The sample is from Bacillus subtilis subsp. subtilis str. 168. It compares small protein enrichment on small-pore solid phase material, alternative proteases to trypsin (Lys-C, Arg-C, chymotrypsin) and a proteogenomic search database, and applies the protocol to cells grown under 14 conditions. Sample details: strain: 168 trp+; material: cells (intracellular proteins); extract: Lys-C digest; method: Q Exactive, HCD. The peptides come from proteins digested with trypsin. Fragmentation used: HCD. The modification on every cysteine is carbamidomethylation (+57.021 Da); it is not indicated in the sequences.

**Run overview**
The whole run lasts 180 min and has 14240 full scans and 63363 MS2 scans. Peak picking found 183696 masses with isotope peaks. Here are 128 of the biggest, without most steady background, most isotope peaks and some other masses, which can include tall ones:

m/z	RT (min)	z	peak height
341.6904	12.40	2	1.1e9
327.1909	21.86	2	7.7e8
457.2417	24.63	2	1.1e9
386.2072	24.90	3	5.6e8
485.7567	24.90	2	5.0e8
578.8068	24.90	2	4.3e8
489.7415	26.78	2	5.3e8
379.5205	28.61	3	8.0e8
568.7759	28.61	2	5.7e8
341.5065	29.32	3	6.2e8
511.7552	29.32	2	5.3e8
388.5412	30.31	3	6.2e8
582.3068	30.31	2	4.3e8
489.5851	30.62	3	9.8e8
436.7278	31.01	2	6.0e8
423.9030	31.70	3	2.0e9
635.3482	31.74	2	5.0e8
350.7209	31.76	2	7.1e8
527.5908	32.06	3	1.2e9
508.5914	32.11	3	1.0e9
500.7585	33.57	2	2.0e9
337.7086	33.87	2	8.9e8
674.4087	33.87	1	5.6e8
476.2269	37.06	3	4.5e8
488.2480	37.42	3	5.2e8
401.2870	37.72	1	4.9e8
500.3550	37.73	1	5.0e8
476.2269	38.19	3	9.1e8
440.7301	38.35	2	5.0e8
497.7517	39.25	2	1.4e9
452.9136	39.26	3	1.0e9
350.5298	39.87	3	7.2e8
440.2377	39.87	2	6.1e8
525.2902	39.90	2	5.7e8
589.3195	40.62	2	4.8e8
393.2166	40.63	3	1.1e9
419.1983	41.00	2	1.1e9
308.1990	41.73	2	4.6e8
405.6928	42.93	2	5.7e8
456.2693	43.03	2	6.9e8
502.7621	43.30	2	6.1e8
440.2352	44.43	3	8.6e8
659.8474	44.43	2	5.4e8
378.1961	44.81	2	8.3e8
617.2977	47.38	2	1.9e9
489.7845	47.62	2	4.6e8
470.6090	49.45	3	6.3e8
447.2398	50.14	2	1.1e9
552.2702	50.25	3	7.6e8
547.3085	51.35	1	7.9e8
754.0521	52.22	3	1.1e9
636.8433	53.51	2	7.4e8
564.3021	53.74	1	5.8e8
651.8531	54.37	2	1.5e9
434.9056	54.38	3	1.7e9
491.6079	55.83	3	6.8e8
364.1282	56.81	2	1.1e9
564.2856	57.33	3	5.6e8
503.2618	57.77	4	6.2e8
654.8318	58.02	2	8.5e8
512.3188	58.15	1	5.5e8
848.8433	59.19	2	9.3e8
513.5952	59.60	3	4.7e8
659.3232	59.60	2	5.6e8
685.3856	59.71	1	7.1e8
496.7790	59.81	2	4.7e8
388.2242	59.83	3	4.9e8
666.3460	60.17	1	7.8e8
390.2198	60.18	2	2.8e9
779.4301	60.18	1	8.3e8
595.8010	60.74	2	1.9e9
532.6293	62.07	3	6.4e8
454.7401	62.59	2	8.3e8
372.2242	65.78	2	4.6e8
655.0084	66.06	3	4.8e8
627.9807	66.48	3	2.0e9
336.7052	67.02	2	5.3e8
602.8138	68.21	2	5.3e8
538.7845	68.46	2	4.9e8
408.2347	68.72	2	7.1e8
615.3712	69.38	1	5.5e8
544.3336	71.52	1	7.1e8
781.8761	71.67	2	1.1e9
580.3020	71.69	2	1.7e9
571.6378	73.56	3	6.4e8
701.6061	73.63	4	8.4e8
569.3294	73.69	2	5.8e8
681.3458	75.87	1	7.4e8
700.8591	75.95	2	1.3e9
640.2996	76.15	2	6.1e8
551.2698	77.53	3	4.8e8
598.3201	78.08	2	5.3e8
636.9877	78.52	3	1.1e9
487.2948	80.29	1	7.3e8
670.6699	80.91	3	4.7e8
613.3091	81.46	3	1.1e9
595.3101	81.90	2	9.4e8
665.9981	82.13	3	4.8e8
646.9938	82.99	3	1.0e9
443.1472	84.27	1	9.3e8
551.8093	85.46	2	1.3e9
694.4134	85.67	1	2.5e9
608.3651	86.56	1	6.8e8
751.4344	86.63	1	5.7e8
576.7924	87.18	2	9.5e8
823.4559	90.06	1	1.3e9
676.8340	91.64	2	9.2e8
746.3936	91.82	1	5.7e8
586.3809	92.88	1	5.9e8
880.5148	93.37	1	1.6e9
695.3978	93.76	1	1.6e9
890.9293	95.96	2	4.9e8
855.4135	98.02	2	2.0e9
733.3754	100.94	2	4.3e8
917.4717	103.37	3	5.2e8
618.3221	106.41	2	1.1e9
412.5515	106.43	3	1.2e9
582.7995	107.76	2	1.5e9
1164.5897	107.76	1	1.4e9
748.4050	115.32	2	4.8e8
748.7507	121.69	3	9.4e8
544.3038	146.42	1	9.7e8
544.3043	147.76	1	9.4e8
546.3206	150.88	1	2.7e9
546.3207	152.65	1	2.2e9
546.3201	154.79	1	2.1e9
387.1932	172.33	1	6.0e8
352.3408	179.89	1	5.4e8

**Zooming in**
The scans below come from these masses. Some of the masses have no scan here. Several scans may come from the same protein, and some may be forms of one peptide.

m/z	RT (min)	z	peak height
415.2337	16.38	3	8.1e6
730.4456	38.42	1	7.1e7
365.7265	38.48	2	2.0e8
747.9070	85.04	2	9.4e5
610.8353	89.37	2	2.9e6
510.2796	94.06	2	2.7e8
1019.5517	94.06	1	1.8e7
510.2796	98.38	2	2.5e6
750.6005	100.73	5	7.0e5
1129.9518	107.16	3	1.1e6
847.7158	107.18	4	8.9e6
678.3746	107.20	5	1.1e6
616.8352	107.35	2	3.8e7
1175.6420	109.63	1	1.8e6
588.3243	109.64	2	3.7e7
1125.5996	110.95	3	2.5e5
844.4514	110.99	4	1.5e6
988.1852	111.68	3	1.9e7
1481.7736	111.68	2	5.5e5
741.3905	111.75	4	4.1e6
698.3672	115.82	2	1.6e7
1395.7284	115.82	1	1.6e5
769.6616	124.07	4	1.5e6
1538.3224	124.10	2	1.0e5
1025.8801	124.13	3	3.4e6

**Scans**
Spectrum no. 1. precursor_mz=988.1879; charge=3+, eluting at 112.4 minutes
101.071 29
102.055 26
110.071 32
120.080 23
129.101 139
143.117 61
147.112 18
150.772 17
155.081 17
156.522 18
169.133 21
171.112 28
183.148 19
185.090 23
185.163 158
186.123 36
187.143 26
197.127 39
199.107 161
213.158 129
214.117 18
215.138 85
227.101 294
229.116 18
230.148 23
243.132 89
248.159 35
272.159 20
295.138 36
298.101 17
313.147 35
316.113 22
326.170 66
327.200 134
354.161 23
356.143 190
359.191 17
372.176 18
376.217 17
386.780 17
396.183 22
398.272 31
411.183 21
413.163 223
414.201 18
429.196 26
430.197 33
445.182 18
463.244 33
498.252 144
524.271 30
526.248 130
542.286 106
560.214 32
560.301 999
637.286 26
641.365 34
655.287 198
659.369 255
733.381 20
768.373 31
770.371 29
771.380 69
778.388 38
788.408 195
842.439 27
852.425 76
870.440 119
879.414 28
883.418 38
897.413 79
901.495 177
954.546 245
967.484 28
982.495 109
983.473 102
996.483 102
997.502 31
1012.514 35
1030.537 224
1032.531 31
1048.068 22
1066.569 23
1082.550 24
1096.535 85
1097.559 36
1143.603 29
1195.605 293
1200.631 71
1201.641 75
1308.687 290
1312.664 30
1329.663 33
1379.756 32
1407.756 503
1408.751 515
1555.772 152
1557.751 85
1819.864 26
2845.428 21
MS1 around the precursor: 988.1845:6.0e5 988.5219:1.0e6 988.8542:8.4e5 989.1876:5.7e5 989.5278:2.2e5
Labelled peaks: {"147.112": "y1", "248.159": "y2", "376.217": "y3", "463.244": "y4", "560.301": "y5", "659.369": "y6", "788.408": "y7", "901.495": "y8", "1030.537": "y9", "1143.603": "y10", "1200.631": "y11", "1329.663": "y12", "1555.772": "y14", "778.388": "y14++", "213.158": "b2", "327.200": "b3", "733.381": "b7", "870.440": "b8", "967.484": "b9", "1066.569": "b10", "1195.605": "b11", "1308.687": "b12", "1407.756": "b13", "129.101": "y1-H2O", "230.148": "y2-H2O", "359.191": "y3-NH3", "542.286": "y5-H2O", "641.365": "y6-H2O", "771.380": "y7-NH3", "1012.514": "y9-H2O", "1312.664": "y12-NH3", "2845.428": "y26-H2O", "852.425": "b8-H2O", "185.163": "a2", "1379.756": "a13", "982.495": "precursor-NH3+++", "143.117": "int(GI-CO)", "169.133": "int(PV-CO)", "171.112": "int(GI)", "185.090": "int(PS)", "186.123": "int(NV-CO)", "197.127": "int(PV)", "199.107": "int(PE-CO)", "214.117": "int(NV)", "215.138": "int(EI-CO)", "227.101": "int(PE)", "229.116": "int(VE)", "243.132": "int(EI)", "295.138": "int(PSQ-H2O)", "298.101": "int(EEG-H2O)", "313.147": "int(PSQ)", "316.113": "int(EEG)", "326.170": "int(PVE)", "354.161": "int(EIE-H2O)", "356.143": "int(PEE)", "372.176": "int(EIE)", "413.163": "int(PEEG)", "429.196": "int(EEGI)", "445.182": "int(GYSH)", "526.248": "int(PEEGI)", "655.287": "int(PEEGIE)", "101.071": "immonium Q", "102.055": "immonium E", "110.071": "immonium H", "1201.641": "y11 isotope", "1408.751": "b13 isotope"}
First choice: VLNVGYSHPVEIVPEEGIEIEVPSQTK
How sure: 99%

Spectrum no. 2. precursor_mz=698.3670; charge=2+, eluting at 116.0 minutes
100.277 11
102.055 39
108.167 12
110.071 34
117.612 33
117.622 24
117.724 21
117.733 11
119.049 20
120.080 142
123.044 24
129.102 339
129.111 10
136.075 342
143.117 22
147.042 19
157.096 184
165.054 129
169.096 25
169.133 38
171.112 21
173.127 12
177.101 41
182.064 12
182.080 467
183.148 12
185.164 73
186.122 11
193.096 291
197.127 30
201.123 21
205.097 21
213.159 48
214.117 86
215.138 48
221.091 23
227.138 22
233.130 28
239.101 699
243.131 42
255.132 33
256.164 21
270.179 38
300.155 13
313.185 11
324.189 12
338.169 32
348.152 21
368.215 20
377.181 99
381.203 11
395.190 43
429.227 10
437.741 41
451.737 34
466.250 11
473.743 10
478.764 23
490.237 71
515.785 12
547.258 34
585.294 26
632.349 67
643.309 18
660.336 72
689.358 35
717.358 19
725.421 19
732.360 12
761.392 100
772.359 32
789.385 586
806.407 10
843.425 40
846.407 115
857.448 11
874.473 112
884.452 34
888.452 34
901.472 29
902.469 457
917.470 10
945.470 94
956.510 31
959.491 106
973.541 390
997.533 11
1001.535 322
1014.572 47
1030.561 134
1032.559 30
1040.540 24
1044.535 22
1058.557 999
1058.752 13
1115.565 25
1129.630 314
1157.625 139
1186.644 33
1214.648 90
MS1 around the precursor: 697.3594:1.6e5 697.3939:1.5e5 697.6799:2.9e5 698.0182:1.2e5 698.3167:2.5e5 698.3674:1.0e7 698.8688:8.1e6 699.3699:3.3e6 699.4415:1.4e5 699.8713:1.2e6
Labelled peaks: {"182.080": "y1", "239.101": "y2", "338.169": "y3", "395.190": "y4", "205.097": "b2", "490.237": "b4", "547.258": "b5", "660.336": "b6", "789.385": "b7", "902.469": "b8", "451.737": "b8++", "1001.535": "b9", "1058.557": "b10", "1157.625": "b11", "1214.648": "b12", "221.091": "y2-H2O", "377.181": "y4-H2O", "772.359": "b7-NH3", "884.452": "b8-H2O", "1040.540": "b10-H2O", "177.101": "a2", "632.349": "a6", "761.392": "a7", "874.473": "a8", "973.541": "a9", "1030.561": "a10", "1129.630": "a11", "1186.644": "a12", "689.358": "precursor-H2O++", "129.102": "int(VG-CO)", "143.117": "int(GL-CO)", "157.096": "int(VG)", "171.112": "int(GL)", "185.164": "int(LV-CO)", "213.159": "int(LV)", "214.117": "int(GVG)", "215.138": "int(LE-CO)", "243.131": "int(LE)", "256.164": "int(VGV)", "270.179": "int(LVG)", "300.155": "int(GLE)", "313.185": "int(VGVG)", "102.055": "immonium E", "120.080": "immonium F", "129.111": "immonium R", "136.075": "immonium Y"}
First choice: GFERGLELVGVGY
How sure: 99%

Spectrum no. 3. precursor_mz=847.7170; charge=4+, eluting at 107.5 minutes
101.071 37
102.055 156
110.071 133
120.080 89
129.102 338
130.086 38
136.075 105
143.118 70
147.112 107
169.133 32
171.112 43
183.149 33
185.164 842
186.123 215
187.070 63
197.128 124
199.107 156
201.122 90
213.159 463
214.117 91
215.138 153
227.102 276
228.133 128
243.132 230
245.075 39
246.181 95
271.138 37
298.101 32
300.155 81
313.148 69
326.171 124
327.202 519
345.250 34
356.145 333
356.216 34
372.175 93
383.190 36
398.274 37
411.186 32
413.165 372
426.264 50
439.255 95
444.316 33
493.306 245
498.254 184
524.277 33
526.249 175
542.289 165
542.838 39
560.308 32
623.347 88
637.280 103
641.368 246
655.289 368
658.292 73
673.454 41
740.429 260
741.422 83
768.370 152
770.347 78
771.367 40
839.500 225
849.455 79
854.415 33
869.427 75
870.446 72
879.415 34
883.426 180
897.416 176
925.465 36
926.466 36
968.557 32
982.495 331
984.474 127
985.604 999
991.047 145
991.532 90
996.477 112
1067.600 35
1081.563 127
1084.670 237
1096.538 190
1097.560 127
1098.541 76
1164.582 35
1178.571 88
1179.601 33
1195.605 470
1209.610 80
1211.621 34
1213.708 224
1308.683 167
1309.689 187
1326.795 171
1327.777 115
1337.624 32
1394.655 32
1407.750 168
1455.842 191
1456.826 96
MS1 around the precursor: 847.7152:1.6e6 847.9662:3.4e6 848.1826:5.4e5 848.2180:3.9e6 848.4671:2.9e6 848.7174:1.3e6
Compared with scan 1, this peptide measures about 425.30 Da heavier. Shared peaks include that scan's b2, b3, b8, b11, b12, b13 and y1. Shifted by that mass: that scan's y2 to 673.454 (y6 here), y5 to 985.604 (y9 here), y6 to 1084.670 (y10 here), y7 to 1213.708 (y11 here), y8 to 1326.795 (y12 here).
Labelled peaks: {"147.112": "y1", "246.181": "y2", "345.250": "y3", "444.316": "y4", "673.454": "y6", "985.604": "y9", "493.306": "y9++", "1084.670": "y10", "542.838": "y10++", "1213.708": "y11", "1326.795": "y12", "1455.842": "y13", "991.047": "y18++", "213.159": "b2", "327.202": "b3", "426.264": "b4", "870.446": "b8", "1195.605": "b11", "1308.683": "b12", "1407.750": "b13", "129.102": "y1-H2O", "130.086": "y1-NH3", "1178.571": "b11-NH3", "185.164": "a2", "398.274": "a4", "271.138": "int(NVG)", "300.155": "int(EGI)", "313.148": "int(PSQ)", "326.171": "int(PVE)", "356.145": "int(PEE)", "356.216": "int(IEI)", "372.175": "int(EIE)", "413.165": "int(PEEG)", "439.255": "int(PVEI)", "526.249": "int(PEEGI)", "542.289": "int(PSQTK)", "655.289": "int(PEEGIE)", "101.071": "immonium Q", "102.055": "immonium E", "110.071": "immonium H", "136.075": "immonium Y", "1309.689": "b12 isotope"}
First choice: VLNVGYSHPVEIVPEEGIEIEVPSQTKVVVK
How sure: 98%

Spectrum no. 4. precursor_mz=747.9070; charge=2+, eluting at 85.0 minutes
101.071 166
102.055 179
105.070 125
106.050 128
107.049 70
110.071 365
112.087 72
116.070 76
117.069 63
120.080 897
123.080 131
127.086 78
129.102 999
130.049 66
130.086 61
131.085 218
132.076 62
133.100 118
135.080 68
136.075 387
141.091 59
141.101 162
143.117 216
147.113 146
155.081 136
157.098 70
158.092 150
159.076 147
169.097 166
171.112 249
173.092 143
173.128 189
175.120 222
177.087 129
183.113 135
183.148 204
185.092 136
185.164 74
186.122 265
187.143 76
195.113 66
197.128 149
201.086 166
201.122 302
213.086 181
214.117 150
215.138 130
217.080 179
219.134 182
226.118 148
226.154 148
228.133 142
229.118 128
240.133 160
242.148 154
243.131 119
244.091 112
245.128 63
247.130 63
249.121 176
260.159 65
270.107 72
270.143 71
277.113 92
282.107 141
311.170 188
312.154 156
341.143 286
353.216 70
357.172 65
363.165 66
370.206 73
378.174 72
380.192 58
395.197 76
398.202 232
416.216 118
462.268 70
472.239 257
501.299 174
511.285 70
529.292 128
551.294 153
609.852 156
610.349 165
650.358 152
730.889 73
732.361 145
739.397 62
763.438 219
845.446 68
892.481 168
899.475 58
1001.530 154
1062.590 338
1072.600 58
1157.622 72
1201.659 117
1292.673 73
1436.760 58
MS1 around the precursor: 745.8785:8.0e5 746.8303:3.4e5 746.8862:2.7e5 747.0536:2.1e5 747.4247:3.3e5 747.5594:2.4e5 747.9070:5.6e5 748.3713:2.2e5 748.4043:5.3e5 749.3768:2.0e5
Labelled peaks: {"175.120": "y1", "395.197": "y3", "551.294": "y5", "650.358": "y6", "763.438": "y7", "892.481": "y8", "1062.590": "y10", "609.852": "y11++", "277.113": "b2", "732.361": "b6", "845.446": "b7", "1001.530": "b9", "1157.622": "b11", "158.092": "y1-NH3", "378.174": "y3-NH3", "1201.659": "y11-NH3", "249.121": "a2", "739.397": "precursor-NH3++", "214.117": "int(GVG)", "102.055": "immonium E", "112.087": "immonium R-NH3", "120.080": "immonium F", "136.075": "immonium Y", "610.349": "y11++ isotope"}
First choice: FERGLELVGVGYR
How sure: 99%

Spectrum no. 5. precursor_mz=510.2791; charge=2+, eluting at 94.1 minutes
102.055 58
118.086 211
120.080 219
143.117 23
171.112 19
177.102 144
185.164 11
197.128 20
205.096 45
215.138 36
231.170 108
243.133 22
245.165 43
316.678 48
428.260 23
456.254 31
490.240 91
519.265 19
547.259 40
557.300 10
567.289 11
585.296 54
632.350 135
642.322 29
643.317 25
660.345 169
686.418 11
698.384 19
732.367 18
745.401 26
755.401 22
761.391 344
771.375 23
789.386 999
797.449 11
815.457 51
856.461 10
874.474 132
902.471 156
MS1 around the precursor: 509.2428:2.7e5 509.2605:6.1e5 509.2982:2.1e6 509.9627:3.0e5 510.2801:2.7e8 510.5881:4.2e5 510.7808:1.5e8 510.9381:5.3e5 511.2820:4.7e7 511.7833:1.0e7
Compared with scan 2, this peptide measures about 376.18 Da lighter. The peaks in common include that scan's b2, b4, b5, b6, b7 and b8.
Labelled peaks: {"118.086": "y1", "231.170": "y2", "686.418": "y6", "815.457": "y7", "205.096": "b2", "490.240": "b4", "547.259": "b5", "660.345": "b6", "789.386": "b7", "902.471": "b8", "797.449": "y7-H2O", "643.317": "b6-NH3", "771.375": "b7-H2O", "177.102": "a2", "519.265": "a5", "632.350": "a6", "761.391": "a7", "874.474": "a8", "143.117": "int(GL-CO)", "171.112": "int(GL)", "215.138": "int(LE-CO)", "243.133": "int(LE)", "456.254": "int(ERGL)", "102.055": "immonium E", "120.080": "immonium F"}
First choice: GFERGLELV
How sure: 99%

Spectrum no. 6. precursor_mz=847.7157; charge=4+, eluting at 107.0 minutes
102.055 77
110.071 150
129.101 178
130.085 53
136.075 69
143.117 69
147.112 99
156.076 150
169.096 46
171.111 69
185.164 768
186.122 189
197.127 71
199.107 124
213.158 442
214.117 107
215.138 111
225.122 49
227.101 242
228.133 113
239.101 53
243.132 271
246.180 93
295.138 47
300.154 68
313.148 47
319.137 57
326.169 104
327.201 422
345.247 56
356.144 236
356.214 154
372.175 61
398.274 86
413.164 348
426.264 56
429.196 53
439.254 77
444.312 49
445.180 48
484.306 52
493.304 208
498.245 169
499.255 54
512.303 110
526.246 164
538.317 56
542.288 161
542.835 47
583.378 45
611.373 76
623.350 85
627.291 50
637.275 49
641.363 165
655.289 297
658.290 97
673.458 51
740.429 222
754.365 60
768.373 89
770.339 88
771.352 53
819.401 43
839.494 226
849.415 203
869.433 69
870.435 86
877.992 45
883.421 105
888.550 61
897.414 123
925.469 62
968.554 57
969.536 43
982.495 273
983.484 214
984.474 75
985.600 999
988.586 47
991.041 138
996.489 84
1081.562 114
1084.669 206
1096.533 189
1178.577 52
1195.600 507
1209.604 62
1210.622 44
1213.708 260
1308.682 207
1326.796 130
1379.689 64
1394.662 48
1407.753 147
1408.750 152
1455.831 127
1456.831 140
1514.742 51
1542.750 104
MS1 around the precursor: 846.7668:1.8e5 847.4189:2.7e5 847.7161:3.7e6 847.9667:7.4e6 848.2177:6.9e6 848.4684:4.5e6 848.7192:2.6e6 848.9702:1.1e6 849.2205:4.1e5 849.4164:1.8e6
The same precursor as scan 3. The peaks in common include that scan's y9, y9++, y10, y10++, y11, y12, y13 and y18++.
Labelled peaks: {"147.112": "y1", "246.180": "y2", "345.247": "y3", "444.312": "y4", "673.458": "y6", "888.550": "y8", "985.600": "y9", "493.304": "y9++", "1084.669": "y10", "542.835": "y10++", "1213.708": "y11", "1326.796": "y12", "1455.831": "y13", "877.992": "y16++", "991.041": "y18++", "213.158": "b2", "327.201": "b3", "426.264": "b4", "870.435": "b8", "1195.600": "b11", "1308.682": "b12", "1407.753": "b13", "129.101": "y1-H2O", "130.085": "y1-NH3", "1178.577": "b11-NH3", "185.164": "a2", "398.274": "a4", "143.117": "int(GI-CO)", "171.111": "int(GI)", "186.122": "int(NV-CO)", "197.127": "int(PV)", "199.107": "int(PE-CO)", "214.117": "int(NV)", "215.138": "int(EI-CO)", "225.122": "int(EI-H2O)", "227.101": "int(PE)", "228.133": "int(LN)", "243.132": "int(EI)", "295.138": "int(PSQ-H2O)", "300.154": "int(EGI)", "313.148": "int(PSQ)", "326.169": "int(PVE)", "356.144": "int(PEE)", "356.214": "int(IEI)", "372.175": "int(EIE)", "413.164": "int(PEEG)", "429.196": "int(EEGI)", "439.254": "int(PVEI)", "445.180": "int(GYSH)", "526.246": "int(PEEGI)", "538.317": "int(PVEIV)", "542.288": "int(PSQTK)", "655.289": "int(PEEGIE)", "102.055": "immonium E", "110.071": "immonium H", "136.075": "immonium Y", "1408.750": "b13 isotope", "1456.831": "y13 isotope"}
First choice: VLNVGYSHPVEIVPEEGIEIEVPSQTKVVVK
How sure: 98%

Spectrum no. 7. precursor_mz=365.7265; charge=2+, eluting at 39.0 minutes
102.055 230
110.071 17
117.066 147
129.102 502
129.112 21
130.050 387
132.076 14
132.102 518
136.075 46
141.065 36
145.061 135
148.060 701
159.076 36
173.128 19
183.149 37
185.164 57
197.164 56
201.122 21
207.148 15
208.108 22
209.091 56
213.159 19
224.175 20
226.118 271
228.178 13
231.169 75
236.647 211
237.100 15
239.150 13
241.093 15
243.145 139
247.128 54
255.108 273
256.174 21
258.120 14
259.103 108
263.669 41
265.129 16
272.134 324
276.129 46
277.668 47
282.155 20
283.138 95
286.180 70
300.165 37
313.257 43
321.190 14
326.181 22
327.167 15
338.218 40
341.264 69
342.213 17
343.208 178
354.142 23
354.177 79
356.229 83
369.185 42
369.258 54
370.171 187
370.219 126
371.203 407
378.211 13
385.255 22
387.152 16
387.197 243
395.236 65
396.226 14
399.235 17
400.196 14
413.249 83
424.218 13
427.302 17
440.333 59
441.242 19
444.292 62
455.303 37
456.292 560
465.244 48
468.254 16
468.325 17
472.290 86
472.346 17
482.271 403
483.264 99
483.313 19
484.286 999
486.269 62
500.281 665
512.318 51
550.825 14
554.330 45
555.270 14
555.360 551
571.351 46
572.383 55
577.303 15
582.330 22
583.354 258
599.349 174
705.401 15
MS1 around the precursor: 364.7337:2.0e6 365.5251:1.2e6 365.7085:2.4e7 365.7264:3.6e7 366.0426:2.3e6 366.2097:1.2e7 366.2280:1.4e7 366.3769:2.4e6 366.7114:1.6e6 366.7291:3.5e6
Labelled peaks: {"132.102": "y1", "231.169": "y2", "472.346": "y4", "145.061": "b2", "259.103": "b3", "387.197": "b4", "500.281": "b5", "599.349": "b6", "213.159": "y2-H2O", "241.093": "b3-H2O", "369.185": "b4-H2O", "370.171": "b4-NH3", "482.271": "b5-H2O", "117.066": "a2", "472.290": "a5", "571.351": "a6", "300.165": "int(GNK)", "356.229": "int(NKL)", "413.249": "int(GNKL)"}
First choice: SGNKLVL
How sure: 90%

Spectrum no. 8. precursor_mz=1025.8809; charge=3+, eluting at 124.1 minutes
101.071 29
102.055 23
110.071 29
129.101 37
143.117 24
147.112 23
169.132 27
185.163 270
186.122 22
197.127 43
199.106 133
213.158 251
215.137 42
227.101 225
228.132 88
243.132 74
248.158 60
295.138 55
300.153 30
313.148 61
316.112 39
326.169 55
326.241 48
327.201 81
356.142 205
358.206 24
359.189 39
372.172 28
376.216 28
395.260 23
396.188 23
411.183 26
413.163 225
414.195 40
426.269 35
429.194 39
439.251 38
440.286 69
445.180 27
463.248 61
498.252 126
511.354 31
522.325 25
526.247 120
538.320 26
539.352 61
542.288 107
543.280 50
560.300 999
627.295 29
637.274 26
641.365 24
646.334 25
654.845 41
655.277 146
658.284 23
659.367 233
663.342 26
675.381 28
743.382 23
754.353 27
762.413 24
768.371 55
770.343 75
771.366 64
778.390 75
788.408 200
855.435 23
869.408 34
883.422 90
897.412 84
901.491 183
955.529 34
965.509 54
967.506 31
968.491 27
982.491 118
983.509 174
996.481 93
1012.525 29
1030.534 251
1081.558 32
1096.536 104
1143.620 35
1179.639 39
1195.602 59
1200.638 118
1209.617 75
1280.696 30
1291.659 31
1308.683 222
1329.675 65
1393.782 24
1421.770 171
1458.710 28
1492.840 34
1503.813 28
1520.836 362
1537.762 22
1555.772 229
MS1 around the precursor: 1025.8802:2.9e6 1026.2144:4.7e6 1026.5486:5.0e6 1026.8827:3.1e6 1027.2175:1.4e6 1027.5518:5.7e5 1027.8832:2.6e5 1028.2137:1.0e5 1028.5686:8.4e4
Compared with scan 1, this peptide measures about 113.08 Da heavier. Shared peaks include scan 1's y7, y8, y9, y10, y11, y12, y14 and y14++. Shifted by that mass: scan 1's b2 to 326.241 (b3 here), b3 to 440.286 (b4 here), b10 to 1179.639 (b11 here), b11 to 1308.683 (b12 here), b12 to 1421.770 (b13 here).
Labelled peaks: {"147.112": "y1", "248.158": "y2", "376.216": "y3", "463.248": "y4", "560.300": "y5", "659.367": "y6", "788.408": "y7", "901.491": "y8", "1030.534": "y9", "1143.620": "y10", "1200.638": "y11", "1329.675": "y12", "1458.710": "y13", "1555.772": "y14", "778.390": "y14++", "213.158": "b2", "326.241": "b3", "440.286": "b4", "539.352": "b5", "1179.639": "b11", "1308.683": "b12", "654.845": "b12++", "1421.770": "b13", "1520.836": "b14", "129.101": "y1-H2O", "358.206": "y3-H2O", "359.189": "y3-NH3", "542.288": "y5-H2O", "1012.525": "y9-H2O", "1537.762": "y14-H2O", "522.325": "b5-NH3", "965.509": "b9-H2O", "1291.659": "b12-NH3", "646.334": "b12-NH3++", "1503.813": "b14-NH3", "185.163": "a2", "511.354": "a5", "1280.696": "a12", "1492.840": "a14", "169.132": "int(PV-CO)", "197.127": "int(PV)", "199.106": "int(PE-CO)", "215.137": "int(EI-CO)", "227.101": "int(PE)", "228.132": "int(LN)", "243.132": "int(EI)", "295.138": "int(PSQ-H2O)", "300.153": "int(EGI)", "313.148": "int(PSQ)", "316.112": "int(EEG)", "326.169": "int(PVE)", "327.201": "int(VLN)", "356.142": "int(PEE)", "372.172": "int(EIE)", "413.163": "int(PEEG)", "414.195": "int(PSQT)", "426.269": "int(VLNV)", "429.194": "int(EEGI)", "439.251": "int(PVEI)", "445.180": "int(GYSH)", "526.247": "int(PEEGI)", "538.320": "int(PVEIV)", "101.071": "immonium Q", "102.055": "immonium E", "110.071": "immonium H"}
First choice: LVLNVGYSHPVEIVPEEGIEIEVPSQTK
How sure: 99%

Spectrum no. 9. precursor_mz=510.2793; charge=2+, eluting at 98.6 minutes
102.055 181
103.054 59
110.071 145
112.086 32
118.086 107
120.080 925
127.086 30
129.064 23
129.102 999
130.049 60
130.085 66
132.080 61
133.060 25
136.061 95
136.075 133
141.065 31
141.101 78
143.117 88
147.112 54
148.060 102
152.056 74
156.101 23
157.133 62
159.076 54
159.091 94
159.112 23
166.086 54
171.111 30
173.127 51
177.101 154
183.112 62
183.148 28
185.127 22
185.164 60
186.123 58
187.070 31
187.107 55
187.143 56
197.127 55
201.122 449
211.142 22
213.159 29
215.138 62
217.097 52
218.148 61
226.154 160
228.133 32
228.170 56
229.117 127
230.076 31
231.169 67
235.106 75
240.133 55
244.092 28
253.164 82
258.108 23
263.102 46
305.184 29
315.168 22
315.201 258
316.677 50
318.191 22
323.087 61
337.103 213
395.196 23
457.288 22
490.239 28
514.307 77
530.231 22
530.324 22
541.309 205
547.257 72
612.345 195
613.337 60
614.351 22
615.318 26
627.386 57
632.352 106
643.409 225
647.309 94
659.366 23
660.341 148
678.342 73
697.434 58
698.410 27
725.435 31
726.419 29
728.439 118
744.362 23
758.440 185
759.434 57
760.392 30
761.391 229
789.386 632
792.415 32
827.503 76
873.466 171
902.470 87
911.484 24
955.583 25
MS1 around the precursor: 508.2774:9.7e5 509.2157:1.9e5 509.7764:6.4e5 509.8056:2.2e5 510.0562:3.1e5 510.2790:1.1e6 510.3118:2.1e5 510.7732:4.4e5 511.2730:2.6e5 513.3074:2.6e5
Same precursor as scan 5, but 4 min later. The peaks in common include that scan's b4, b5, b6, b7, b8, y1 and y2.
Labelled peaks: {"118.086": "y1", "231.169": "y2", "490.239": "b4", "547.257": "b5", "660.341": "b6", "789.386": "b7", "395.196": "b7++", "902.470": "b8", "213.159": "y2-H2O", "530.231": "b5-NH3", "177.101": "a2", "632.352": "a6", "761.391": "a7", "102.055": "immonium E", "112.086": "immonium R-NH3", "120.080": "immonium F"}
First choice: GFERGLELV
How sure: 95%

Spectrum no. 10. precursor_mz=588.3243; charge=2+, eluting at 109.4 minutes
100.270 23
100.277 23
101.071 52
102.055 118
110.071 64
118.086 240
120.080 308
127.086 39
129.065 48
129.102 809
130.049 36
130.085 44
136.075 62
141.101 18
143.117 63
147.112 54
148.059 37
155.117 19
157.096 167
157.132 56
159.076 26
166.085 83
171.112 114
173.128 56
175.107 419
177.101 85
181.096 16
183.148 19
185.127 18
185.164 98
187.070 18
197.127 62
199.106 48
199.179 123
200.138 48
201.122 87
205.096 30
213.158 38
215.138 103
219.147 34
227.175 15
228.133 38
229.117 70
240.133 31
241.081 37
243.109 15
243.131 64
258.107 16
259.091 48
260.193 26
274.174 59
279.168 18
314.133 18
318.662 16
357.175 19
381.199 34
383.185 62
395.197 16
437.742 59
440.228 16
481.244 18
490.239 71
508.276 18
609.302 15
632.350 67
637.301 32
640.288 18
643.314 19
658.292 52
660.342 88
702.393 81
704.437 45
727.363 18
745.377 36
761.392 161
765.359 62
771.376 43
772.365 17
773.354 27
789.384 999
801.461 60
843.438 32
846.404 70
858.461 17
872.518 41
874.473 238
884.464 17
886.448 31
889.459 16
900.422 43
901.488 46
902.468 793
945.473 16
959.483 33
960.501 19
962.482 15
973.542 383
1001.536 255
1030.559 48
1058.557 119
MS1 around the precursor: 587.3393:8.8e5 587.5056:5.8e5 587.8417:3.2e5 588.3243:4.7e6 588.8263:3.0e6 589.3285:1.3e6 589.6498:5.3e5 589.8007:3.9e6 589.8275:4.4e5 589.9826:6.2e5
Compared with scan 9, the neutral mass is about 156.09 Da heavier. The peaks in common include that scan's b4, b6, b7, b7++, b8 and y1.
Labelled peaks: {"118.086": "y1", "175.107": "y2", "274.174": "y3", "205.096": "b2", "490.239": "b4", "660.342": "b6", "789.384": "b7", "395.197": "b7++", "902.468": "b8", "1001.536": "b9", "1058.557": "b10", "157.096": "y2-H2O", "643.314": "b6-NH3", "771.376": "b7-H2O", "772.365": "b7-NH3", "884.464": "b8-H2O", "177.101": "a2", "632.350": "a6", "761.392": "a7", "874.473": "a8", "973.542": "a9", "1030.559": "a10", "143.117": "int(GL-CO)", "171.112": "int(GL)", "185.164": "int(LV-CO)", "213.158": "int(LV)", "215.138": "int(LE-CO)", "243.131": "int(LE)", "102.055": "immonium E", "120.080": "immonium F"}
First choice: GFERGLELVGV
How sure: 99%

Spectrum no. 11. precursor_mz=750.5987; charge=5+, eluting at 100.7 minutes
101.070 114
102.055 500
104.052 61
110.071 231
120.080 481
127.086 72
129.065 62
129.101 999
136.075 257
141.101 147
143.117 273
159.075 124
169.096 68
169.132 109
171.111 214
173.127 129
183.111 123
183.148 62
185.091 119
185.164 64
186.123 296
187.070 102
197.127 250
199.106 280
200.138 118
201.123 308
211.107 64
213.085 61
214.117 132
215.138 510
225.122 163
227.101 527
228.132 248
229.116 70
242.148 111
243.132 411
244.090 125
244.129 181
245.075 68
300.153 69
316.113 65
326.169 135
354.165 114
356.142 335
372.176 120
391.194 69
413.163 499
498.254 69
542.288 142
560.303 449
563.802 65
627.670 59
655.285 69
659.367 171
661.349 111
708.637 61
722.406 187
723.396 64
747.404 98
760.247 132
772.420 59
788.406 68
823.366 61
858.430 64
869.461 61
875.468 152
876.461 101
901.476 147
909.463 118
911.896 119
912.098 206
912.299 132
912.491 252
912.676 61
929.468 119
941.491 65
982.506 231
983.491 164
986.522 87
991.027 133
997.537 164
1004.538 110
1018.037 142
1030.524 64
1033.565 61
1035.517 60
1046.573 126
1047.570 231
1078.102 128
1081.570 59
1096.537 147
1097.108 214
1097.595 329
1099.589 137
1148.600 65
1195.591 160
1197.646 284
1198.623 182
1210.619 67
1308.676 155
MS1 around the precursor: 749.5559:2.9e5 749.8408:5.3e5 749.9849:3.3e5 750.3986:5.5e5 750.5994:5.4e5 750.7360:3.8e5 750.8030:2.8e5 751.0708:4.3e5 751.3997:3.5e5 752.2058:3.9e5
Labelled peaks: {"560.303": "y5", "659.367": "y6", "788.406": "y7", "1030.524": "y9", "1197.646": "y33+++", "159.075": "b2", "661.349": "b19+++", "1097.595": "b21++", "869.461": "b25+++", "129.101": "y1-H2O", "542.288": "y5-H2O", "563.802": "y10-NH3++", "875.468": "y16-H2O++", "982.506": "b19-H2O++", "101.070": "immonium Q", "102.055": "immonium E", "110.071": "immonium H", "136.075": "immonium Y"}
First choice: ASKSGN[Deamidated]KLVLNVGYSHPVEIVPEEGIEIEVPSQTK
How sure: 30%
Next best: ASKSGNKLVLN[Deamidated]VGYSHPVEIVPEEGIEIEVPSQTK (confidence 20%); ASKSGNKLVLNVGYSHPVEIVPEEGIEIEVPSQTK picked at isotope +1 (confidence 10%)
The extra dalton could be deamidation or an isotope peak.

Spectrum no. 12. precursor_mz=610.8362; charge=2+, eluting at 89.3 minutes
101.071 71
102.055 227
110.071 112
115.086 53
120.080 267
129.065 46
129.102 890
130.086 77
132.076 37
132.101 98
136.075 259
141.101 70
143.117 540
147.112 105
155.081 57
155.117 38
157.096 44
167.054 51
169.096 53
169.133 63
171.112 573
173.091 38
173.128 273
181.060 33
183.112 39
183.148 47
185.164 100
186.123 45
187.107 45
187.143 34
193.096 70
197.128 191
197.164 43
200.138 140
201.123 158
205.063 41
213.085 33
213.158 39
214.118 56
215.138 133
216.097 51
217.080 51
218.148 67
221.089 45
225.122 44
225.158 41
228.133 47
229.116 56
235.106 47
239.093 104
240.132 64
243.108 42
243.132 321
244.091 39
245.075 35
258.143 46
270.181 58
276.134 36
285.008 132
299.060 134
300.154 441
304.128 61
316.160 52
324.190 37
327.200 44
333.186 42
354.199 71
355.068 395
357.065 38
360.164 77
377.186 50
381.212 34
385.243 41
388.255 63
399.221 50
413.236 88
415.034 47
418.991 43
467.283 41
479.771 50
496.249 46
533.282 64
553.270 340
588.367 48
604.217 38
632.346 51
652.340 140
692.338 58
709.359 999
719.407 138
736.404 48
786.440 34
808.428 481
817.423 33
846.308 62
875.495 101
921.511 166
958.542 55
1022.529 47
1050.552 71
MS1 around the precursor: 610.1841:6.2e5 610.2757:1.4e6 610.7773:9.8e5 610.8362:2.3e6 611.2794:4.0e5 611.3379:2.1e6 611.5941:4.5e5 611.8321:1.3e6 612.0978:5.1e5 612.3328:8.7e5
Labelled peaks: {"333.186": "y3", "496.249": "y4", "553.270": "y5", "652.340": "y6", "709.359": "y7", "808.428": "y8", "921.511": "y9", "1050.552": "y10", "171.112": "b2", "300.154": "b3", "413.236": "b4", "316.160": "y3-NH3", "692.338": "y7-NH3", "143.117": "a2", "385.243": "a4", "214.118": "int(GVG)", "270.181": "int(LVG)", "399.221": "int(ELVG)", "102.055": "immonium E", "136.075": "immonium Y"}
First choice: GLELVGVGYRAS
How sure: 99%

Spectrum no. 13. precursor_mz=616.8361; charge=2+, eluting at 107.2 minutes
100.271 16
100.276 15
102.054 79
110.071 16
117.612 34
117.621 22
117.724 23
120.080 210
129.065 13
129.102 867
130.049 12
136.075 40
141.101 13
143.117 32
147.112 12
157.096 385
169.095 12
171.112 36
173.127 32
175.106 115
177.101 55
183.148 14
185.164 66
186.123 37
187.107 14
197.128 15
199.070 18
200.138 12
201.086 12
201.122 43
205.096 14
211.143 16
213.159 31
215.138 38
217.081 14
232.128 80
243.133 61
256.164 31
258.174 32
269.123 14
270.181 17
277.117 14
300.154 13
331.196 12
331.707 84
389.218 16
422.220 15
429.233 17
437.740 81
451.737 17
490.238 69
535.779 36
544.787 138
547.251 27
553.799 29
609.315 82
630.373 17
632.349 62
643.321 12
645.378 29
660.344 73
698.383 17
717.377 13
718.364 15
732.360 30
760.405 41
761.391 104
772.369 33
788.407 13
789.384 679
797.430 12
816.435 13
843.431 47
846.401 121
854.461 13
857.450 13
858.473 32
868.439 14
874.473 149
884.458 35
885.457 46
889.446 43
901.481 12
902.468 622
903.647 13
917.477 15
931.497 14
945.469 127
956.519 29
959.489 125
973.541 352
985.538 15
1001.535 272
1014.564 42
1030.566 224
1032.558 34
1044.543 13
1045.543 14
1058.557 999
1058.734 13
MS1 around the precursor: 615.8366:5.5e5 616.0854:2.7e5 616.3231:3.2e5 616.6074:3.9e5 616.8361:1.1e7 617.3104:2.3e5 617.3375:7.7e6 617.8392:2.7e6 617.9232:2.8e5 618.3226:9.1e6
Against scan 10, this peptide measures about 57.02 Da heavier. The peaks in common include that scan's b2, b4, b6, b7, b8, b9 and b10. Shifted by that mass: scan 10's y1 to 175.106 (y2 here), y2 to 232.128 (y3 here), y3 to 331.196 (y4 here).
Labelled peaks: {"175.106": "y2", "232.128": "y3", "331.196": "y4", "205.096": "b2", "490.238": "b4", "660.344": "b6", "789.384": "b7", "902.468": "b8", "451.737": "b8++", "1001.535": "b9", "1058.557": "b10", "157.096": "y2-H2O", "643.321": "b6-NH3", "884.458": "b8-H2O", "177.101": "a2", "632.349": "a6", "761.391": "a7", "874.473": "a8", "973.541": "a9", "1030.566": "a10", "143.117": "int(GL-CO)", "171.112": "int(GL)", "185.164": "int(LV-CO)", "213.159": "int(LV)", "215.138": "int(LE-CO)", "243.133": "int(LE)", "256.164": "int(VGV)", "270.181": "int(LVG)", "277.117": "int(FE)", "300.154": "int(GLE)", "102.054": "immonium E", "120.080": "immonium F"}
First choice: GFERGLELVGVG
How sure: 99%

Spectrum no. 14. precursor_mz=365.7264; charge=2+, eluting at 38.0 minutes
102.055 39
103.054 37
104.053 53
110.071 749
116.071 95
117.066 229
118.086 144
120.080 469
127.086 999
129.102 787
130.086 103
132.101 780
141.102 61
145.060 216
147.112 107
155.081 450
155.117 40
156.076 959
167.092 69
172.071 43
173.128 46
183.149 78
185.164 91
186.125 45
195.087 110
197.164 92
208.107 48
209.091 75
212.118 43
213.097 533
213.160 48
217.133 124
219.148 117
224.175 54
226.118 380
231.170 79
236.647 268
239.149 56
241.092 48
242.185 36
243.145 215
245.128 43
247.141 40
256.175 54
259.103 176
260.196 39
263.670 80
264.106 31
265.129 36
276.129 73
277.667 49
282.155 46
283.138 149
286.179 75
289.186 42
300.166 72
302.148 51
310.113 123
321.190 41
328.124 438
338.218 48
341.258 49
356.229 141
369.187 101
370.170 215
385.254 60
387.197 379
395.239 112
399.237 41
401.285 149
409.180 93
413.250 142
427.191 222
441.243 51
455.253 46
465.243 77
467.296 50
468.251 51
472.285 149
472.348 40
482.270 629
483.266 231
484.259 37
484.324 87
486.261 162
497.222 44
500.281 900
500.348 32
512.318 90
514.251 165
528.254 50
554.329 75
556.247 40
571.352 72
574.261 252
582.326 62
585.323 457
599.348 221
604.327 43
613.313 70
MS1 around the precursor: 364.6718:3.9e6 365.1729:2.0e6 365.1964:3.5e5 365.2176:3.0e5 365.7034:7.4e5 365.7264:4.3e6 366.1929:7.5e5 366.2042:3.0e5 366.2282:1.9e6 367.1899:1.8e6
Same precursor as scan 7. Recurring here: scan 7's b2, b3, b4, b5, b6, y1, y2 and y4.
Labelled peaks: {"132.101": "y1", "231.170": "y2", "472.348": "y4", "145.060": "b2", "259.103": "b3", "387.197": "b4", "500.281": "b5", "599.348": "b6", "213.160": "y2-H2O", "241.092": "b3-H2O", "369.187": "b4-H2O", "370.170": "b4-NH3", "482.270": "b5-H2O", "582.326": "b6-NH3", "117.066": "a2", "472.285": "a5", "571.352": "a6", "300.166": "int(GNK)", "356.229": "int(NKL)", "413.250": "int(GNKL)"}
First choice: SGNKLVL
How sure: 90%

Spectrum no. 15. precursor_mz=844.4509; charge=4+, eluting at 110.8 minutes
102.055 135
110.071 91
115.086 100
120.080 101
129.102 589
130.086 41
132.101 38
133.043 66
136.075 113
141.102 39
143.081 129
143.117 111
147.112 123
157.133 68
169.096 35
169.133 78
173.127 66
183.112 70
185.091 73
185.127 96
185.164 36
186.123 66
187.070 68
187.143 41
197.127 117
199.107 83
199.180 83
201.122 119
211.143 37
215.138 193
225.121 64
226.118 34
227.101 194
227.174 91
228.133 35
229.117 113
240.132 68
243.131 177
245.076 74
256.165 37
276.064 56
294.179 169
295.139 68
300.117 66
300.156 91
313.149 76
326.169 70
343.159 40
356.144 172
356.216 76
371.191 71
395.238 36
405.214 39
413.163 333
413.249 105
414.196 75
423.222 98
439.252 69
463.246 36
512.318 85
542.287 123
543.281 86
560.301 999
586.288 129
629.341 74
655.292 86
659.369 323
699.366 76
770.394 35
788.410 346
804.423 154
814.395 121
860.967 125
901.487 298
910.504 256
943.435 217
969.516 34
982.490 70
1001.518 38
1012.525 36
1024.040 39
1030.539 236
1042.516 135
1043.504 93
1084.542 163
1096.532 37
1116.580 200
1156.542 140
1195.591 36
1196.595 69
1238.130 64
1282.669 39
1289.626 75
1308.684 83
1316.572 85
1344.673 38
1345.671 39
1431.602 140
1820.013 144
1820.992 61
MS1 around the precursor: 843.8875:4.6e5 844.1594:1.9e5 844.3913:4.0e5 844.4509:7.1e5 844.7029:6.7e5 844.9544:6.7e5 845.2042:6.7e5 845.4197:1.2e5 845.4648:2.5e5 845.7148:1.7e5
Against scan 8, this peptide measures about 299.15 Da heavier. Recurring here: that scan's y1, y4, y5, y6, y7, y8 and y9. Shifted by that mass, divided by the ion's charge: that scan's b2 to 512.318 (b5 here), b12++ to 804.423 (b15++ here), b14 to 1820.013 (b17 here).
Labelled peaks: {"147.112": "y1", "463.246": "y4", "560.301": "y5", "659.369": "y6", "788.410": "y7", "901.487": "y8", "1030.539": "y9", "413.249": "b4", "512.318": "b5", "1282.669": "b12", "804.423": "b15++", "860.967": "b16++", "1820.013": "b17", "910.504": "b17++", "1116.580": "b21++", "129.102": "y1-H2O", "130.086": "y1-NH3", "542.287": "y5-H2O", "543.281": "y5-NH3", "770.394": "y7-H2O", "1012.525": "y9-H2O", "395.238": "b4-H2O", "295.139": "int(PSQ-H2O)", "300.156": "int(EGI)", "313.149": "int(PSQ)", "326.169": "int(PVE)", "356.144": "int(PEE)", "356.216": "int(IEI)", "413.163": "int(PEEG)", "414.196": "int(PSQT)", "439.252": "int(PVEI)", "655.292": "int(PEEGIE)", "102.055": "immonium E", "110.071": "immonium H", "136.075": "immonium Y"}
First choice: GNKLVLNVGYSHPVEIVPEEGIEIEVPSQTK
How sure: 90%

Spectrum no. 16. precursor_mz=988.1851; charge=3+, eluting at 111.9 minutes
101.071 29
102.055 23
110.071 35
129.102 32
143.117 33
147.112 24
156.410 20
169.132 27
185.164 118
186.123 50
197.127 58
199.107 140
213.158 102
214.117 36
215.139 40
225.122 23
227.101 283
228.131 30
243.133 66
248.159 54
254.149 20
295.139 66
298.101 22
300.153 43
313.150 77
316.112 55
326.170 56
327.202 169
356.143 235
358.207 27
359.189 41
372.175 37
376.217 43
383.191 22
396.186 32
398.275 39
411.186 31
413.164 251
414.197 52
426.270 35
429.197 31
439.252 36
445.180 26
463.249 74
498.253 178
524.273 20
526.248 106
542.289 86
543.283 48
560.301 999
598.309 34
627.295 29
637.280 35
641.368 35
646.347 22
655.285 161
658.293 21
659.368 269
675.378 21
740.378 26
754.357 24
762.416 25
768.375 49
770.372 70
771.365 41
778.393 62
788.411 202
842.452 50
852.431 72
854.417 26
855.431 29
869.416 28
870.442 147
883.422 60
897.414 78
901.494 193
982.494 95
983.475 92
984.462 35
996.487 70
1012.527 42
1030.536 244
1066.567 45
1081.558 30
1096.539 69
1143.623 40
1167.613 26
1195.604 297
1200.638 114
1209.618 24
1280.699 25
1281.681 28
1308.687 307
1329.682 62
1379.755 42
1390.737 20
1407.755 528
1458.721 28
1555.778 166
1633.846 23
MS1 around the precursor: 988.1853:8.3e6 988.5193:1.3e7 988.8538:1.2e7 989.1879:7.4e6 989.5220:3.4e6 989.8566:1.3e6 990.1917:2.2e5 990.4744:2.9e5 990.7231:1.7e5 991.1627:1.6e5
The same precursor as scan 1. Shared peaks include that scan's y7, y8, y9, y10, y11, y12, y14 and y14++.
Labelled peaks: {"147.112": "y1", "248.159": "y2", "376.217": "y3", "463.249": "y4", "560.301": "y5", "659.368": "y6", "788.411": "y7", "901.494": "y8", "1030.536": "y9", "1143.623": "y10", "1200.638": "y11", "1329.682": "y12", "1458.721": "y13", "1555.778": "y14", "778.393": "y14++", "213.158": "b2", "327.202": "b3", "426.270": "b4", "646.347": "b6", "870.442": "b8", "1066.567": "b10", "1195.604": "b11", "598.309": "b11++", "1308.687": "b12", "1407.755": "b13", "1633.846": "b15", "129.102": "y1-H2O", "358.207": "y3-H2O", "359.189": "y3-NH3", "542.289": "y5-H2O", "1012.527": "y9-H2O", "852.431": "b8-H2O", "1390.737": "b13-NH3", "185.164": "a2", "398.275": "a4", "842.452": "a8", "1167.613": "a11", "1280.699": "a12", "1379.755": "a13", "169.132": "int(PV-CO)", "186.123": "int(NV-CO)", "197.127": "int(PV)", "199.107": "int(PE-CO)", "214.117": "int(NV)", "215.139": "int(EI-CO)", "225.122": "int(EI-H2O)", "227.101": "int(PE)", "228.131": "int(LN)", "243.133": "int(EI)", "295.139": "int(PSQ-H2O)", "298.101": "int(EEG-H2O)", "300.153": "int(EGI)", "313.150": "int(PSQ)", "316.112": "int(EEG)", "326.170": "int(PVE)", "356.143": "int(PEE)", "372.175": "int(EIE)", "413.164": "int(PEEG)", "414.197": "int(PSQT)", "429.197": "int(EEGI)", "439.252": "int(PVEI)", "445.180": "int(GYSH)", "526.248": "int(PEEGI)", "101.071": "immonium Q", "102.055": "immonium E", "110.071": "immonium H"}
First choice: VLNVGYSHPVEIVPEEGIEIEVPSQTK
How sure: 99%

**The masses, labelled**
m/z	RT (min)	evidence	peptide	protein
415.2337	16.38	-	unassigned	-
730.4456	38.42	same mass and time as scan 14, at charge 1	SGNKLVL	rplF
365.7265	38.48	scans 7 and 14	SGNKLVL	rplF
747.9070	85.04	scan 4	FERGLELVGVGYR	rplF
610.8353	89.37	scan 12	GLELVGVGYRAS	rplF
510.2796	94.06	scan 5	GFERGLELV	rplF
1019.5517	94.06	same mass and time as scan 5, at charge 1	GFERGLELV	rplF
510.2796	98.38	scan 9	GFERGLELV	rplF
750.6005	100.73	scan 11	ASKSGN[Deamidated]KLVLNVGYSHPVEIVPEEGIEIEVPSQTK (only a guess)	rplF, if the peptide is right
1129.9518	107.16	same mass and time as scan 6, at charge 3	VLNVGYSHPVEIVPEEGIEIEVPSQTKVVVK	rplF
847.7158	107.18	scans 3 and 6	VLNVGYSHPVEIVPEEGIEIEVPSQTKVVVK	rplF
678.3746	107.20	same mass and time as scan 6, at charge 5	VLNVGYSHPVEIVPEEGIEIEVPSQTKVVVK	rplF
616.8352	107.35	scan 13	GFERGLELVGVG	rplF
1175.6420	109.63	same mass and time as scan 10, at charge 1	GFERGLELVGV	rplF
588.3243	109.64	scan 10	GFERGLELVGV	rplF
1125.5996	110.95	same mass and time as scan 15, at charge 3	GNKLVLNVGYSHPVEIVPEEGIEIEVPSQTK	rplF
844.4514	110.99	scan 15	GNKLVLNVGYSHPVEIVPEEGIEIEVPSQTK	rplF
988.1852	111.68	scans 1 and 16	VLNVGYSHPVEIVPEEGIEIEVPSQTK	rplF
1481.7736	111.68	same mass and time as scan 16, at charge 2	VLNVGYSHPVEIVPEEGIEIEVPSQTK	rplF
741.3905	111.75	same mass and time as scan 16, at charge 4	VLNVGYSHPVEIVPEEGIEIEVPSQTK	rplF
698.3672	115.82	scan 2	GFERGLELVGVGY	rplF
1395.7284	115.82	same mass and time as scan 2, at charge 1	GFERGLELVGVGY	rplF
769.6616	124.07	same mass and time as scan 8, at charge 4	LVLNVGYSHPVEIVPEEGIEIEVPSQTK	rplF
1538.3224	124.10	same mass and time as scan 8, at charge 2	LVLNVGYSHPVEIVPEEGIEIEVPSQTK	rplF
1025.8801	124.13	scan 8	LVLNVGYSHPVEIVPEEGIEIEVPSQTK	rplF

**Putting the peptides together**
- Scans 1, 2, 3, 4, 5, 6, 7, 8, 9, 10, 12, 13, 14, 15 and 16: 11 peptides of Large ribosomal subunit protein uL6 (rplF, P46898). These scans cover residues 83-98 and 100-135 of its 179 residues. Scan 11 may belong here too.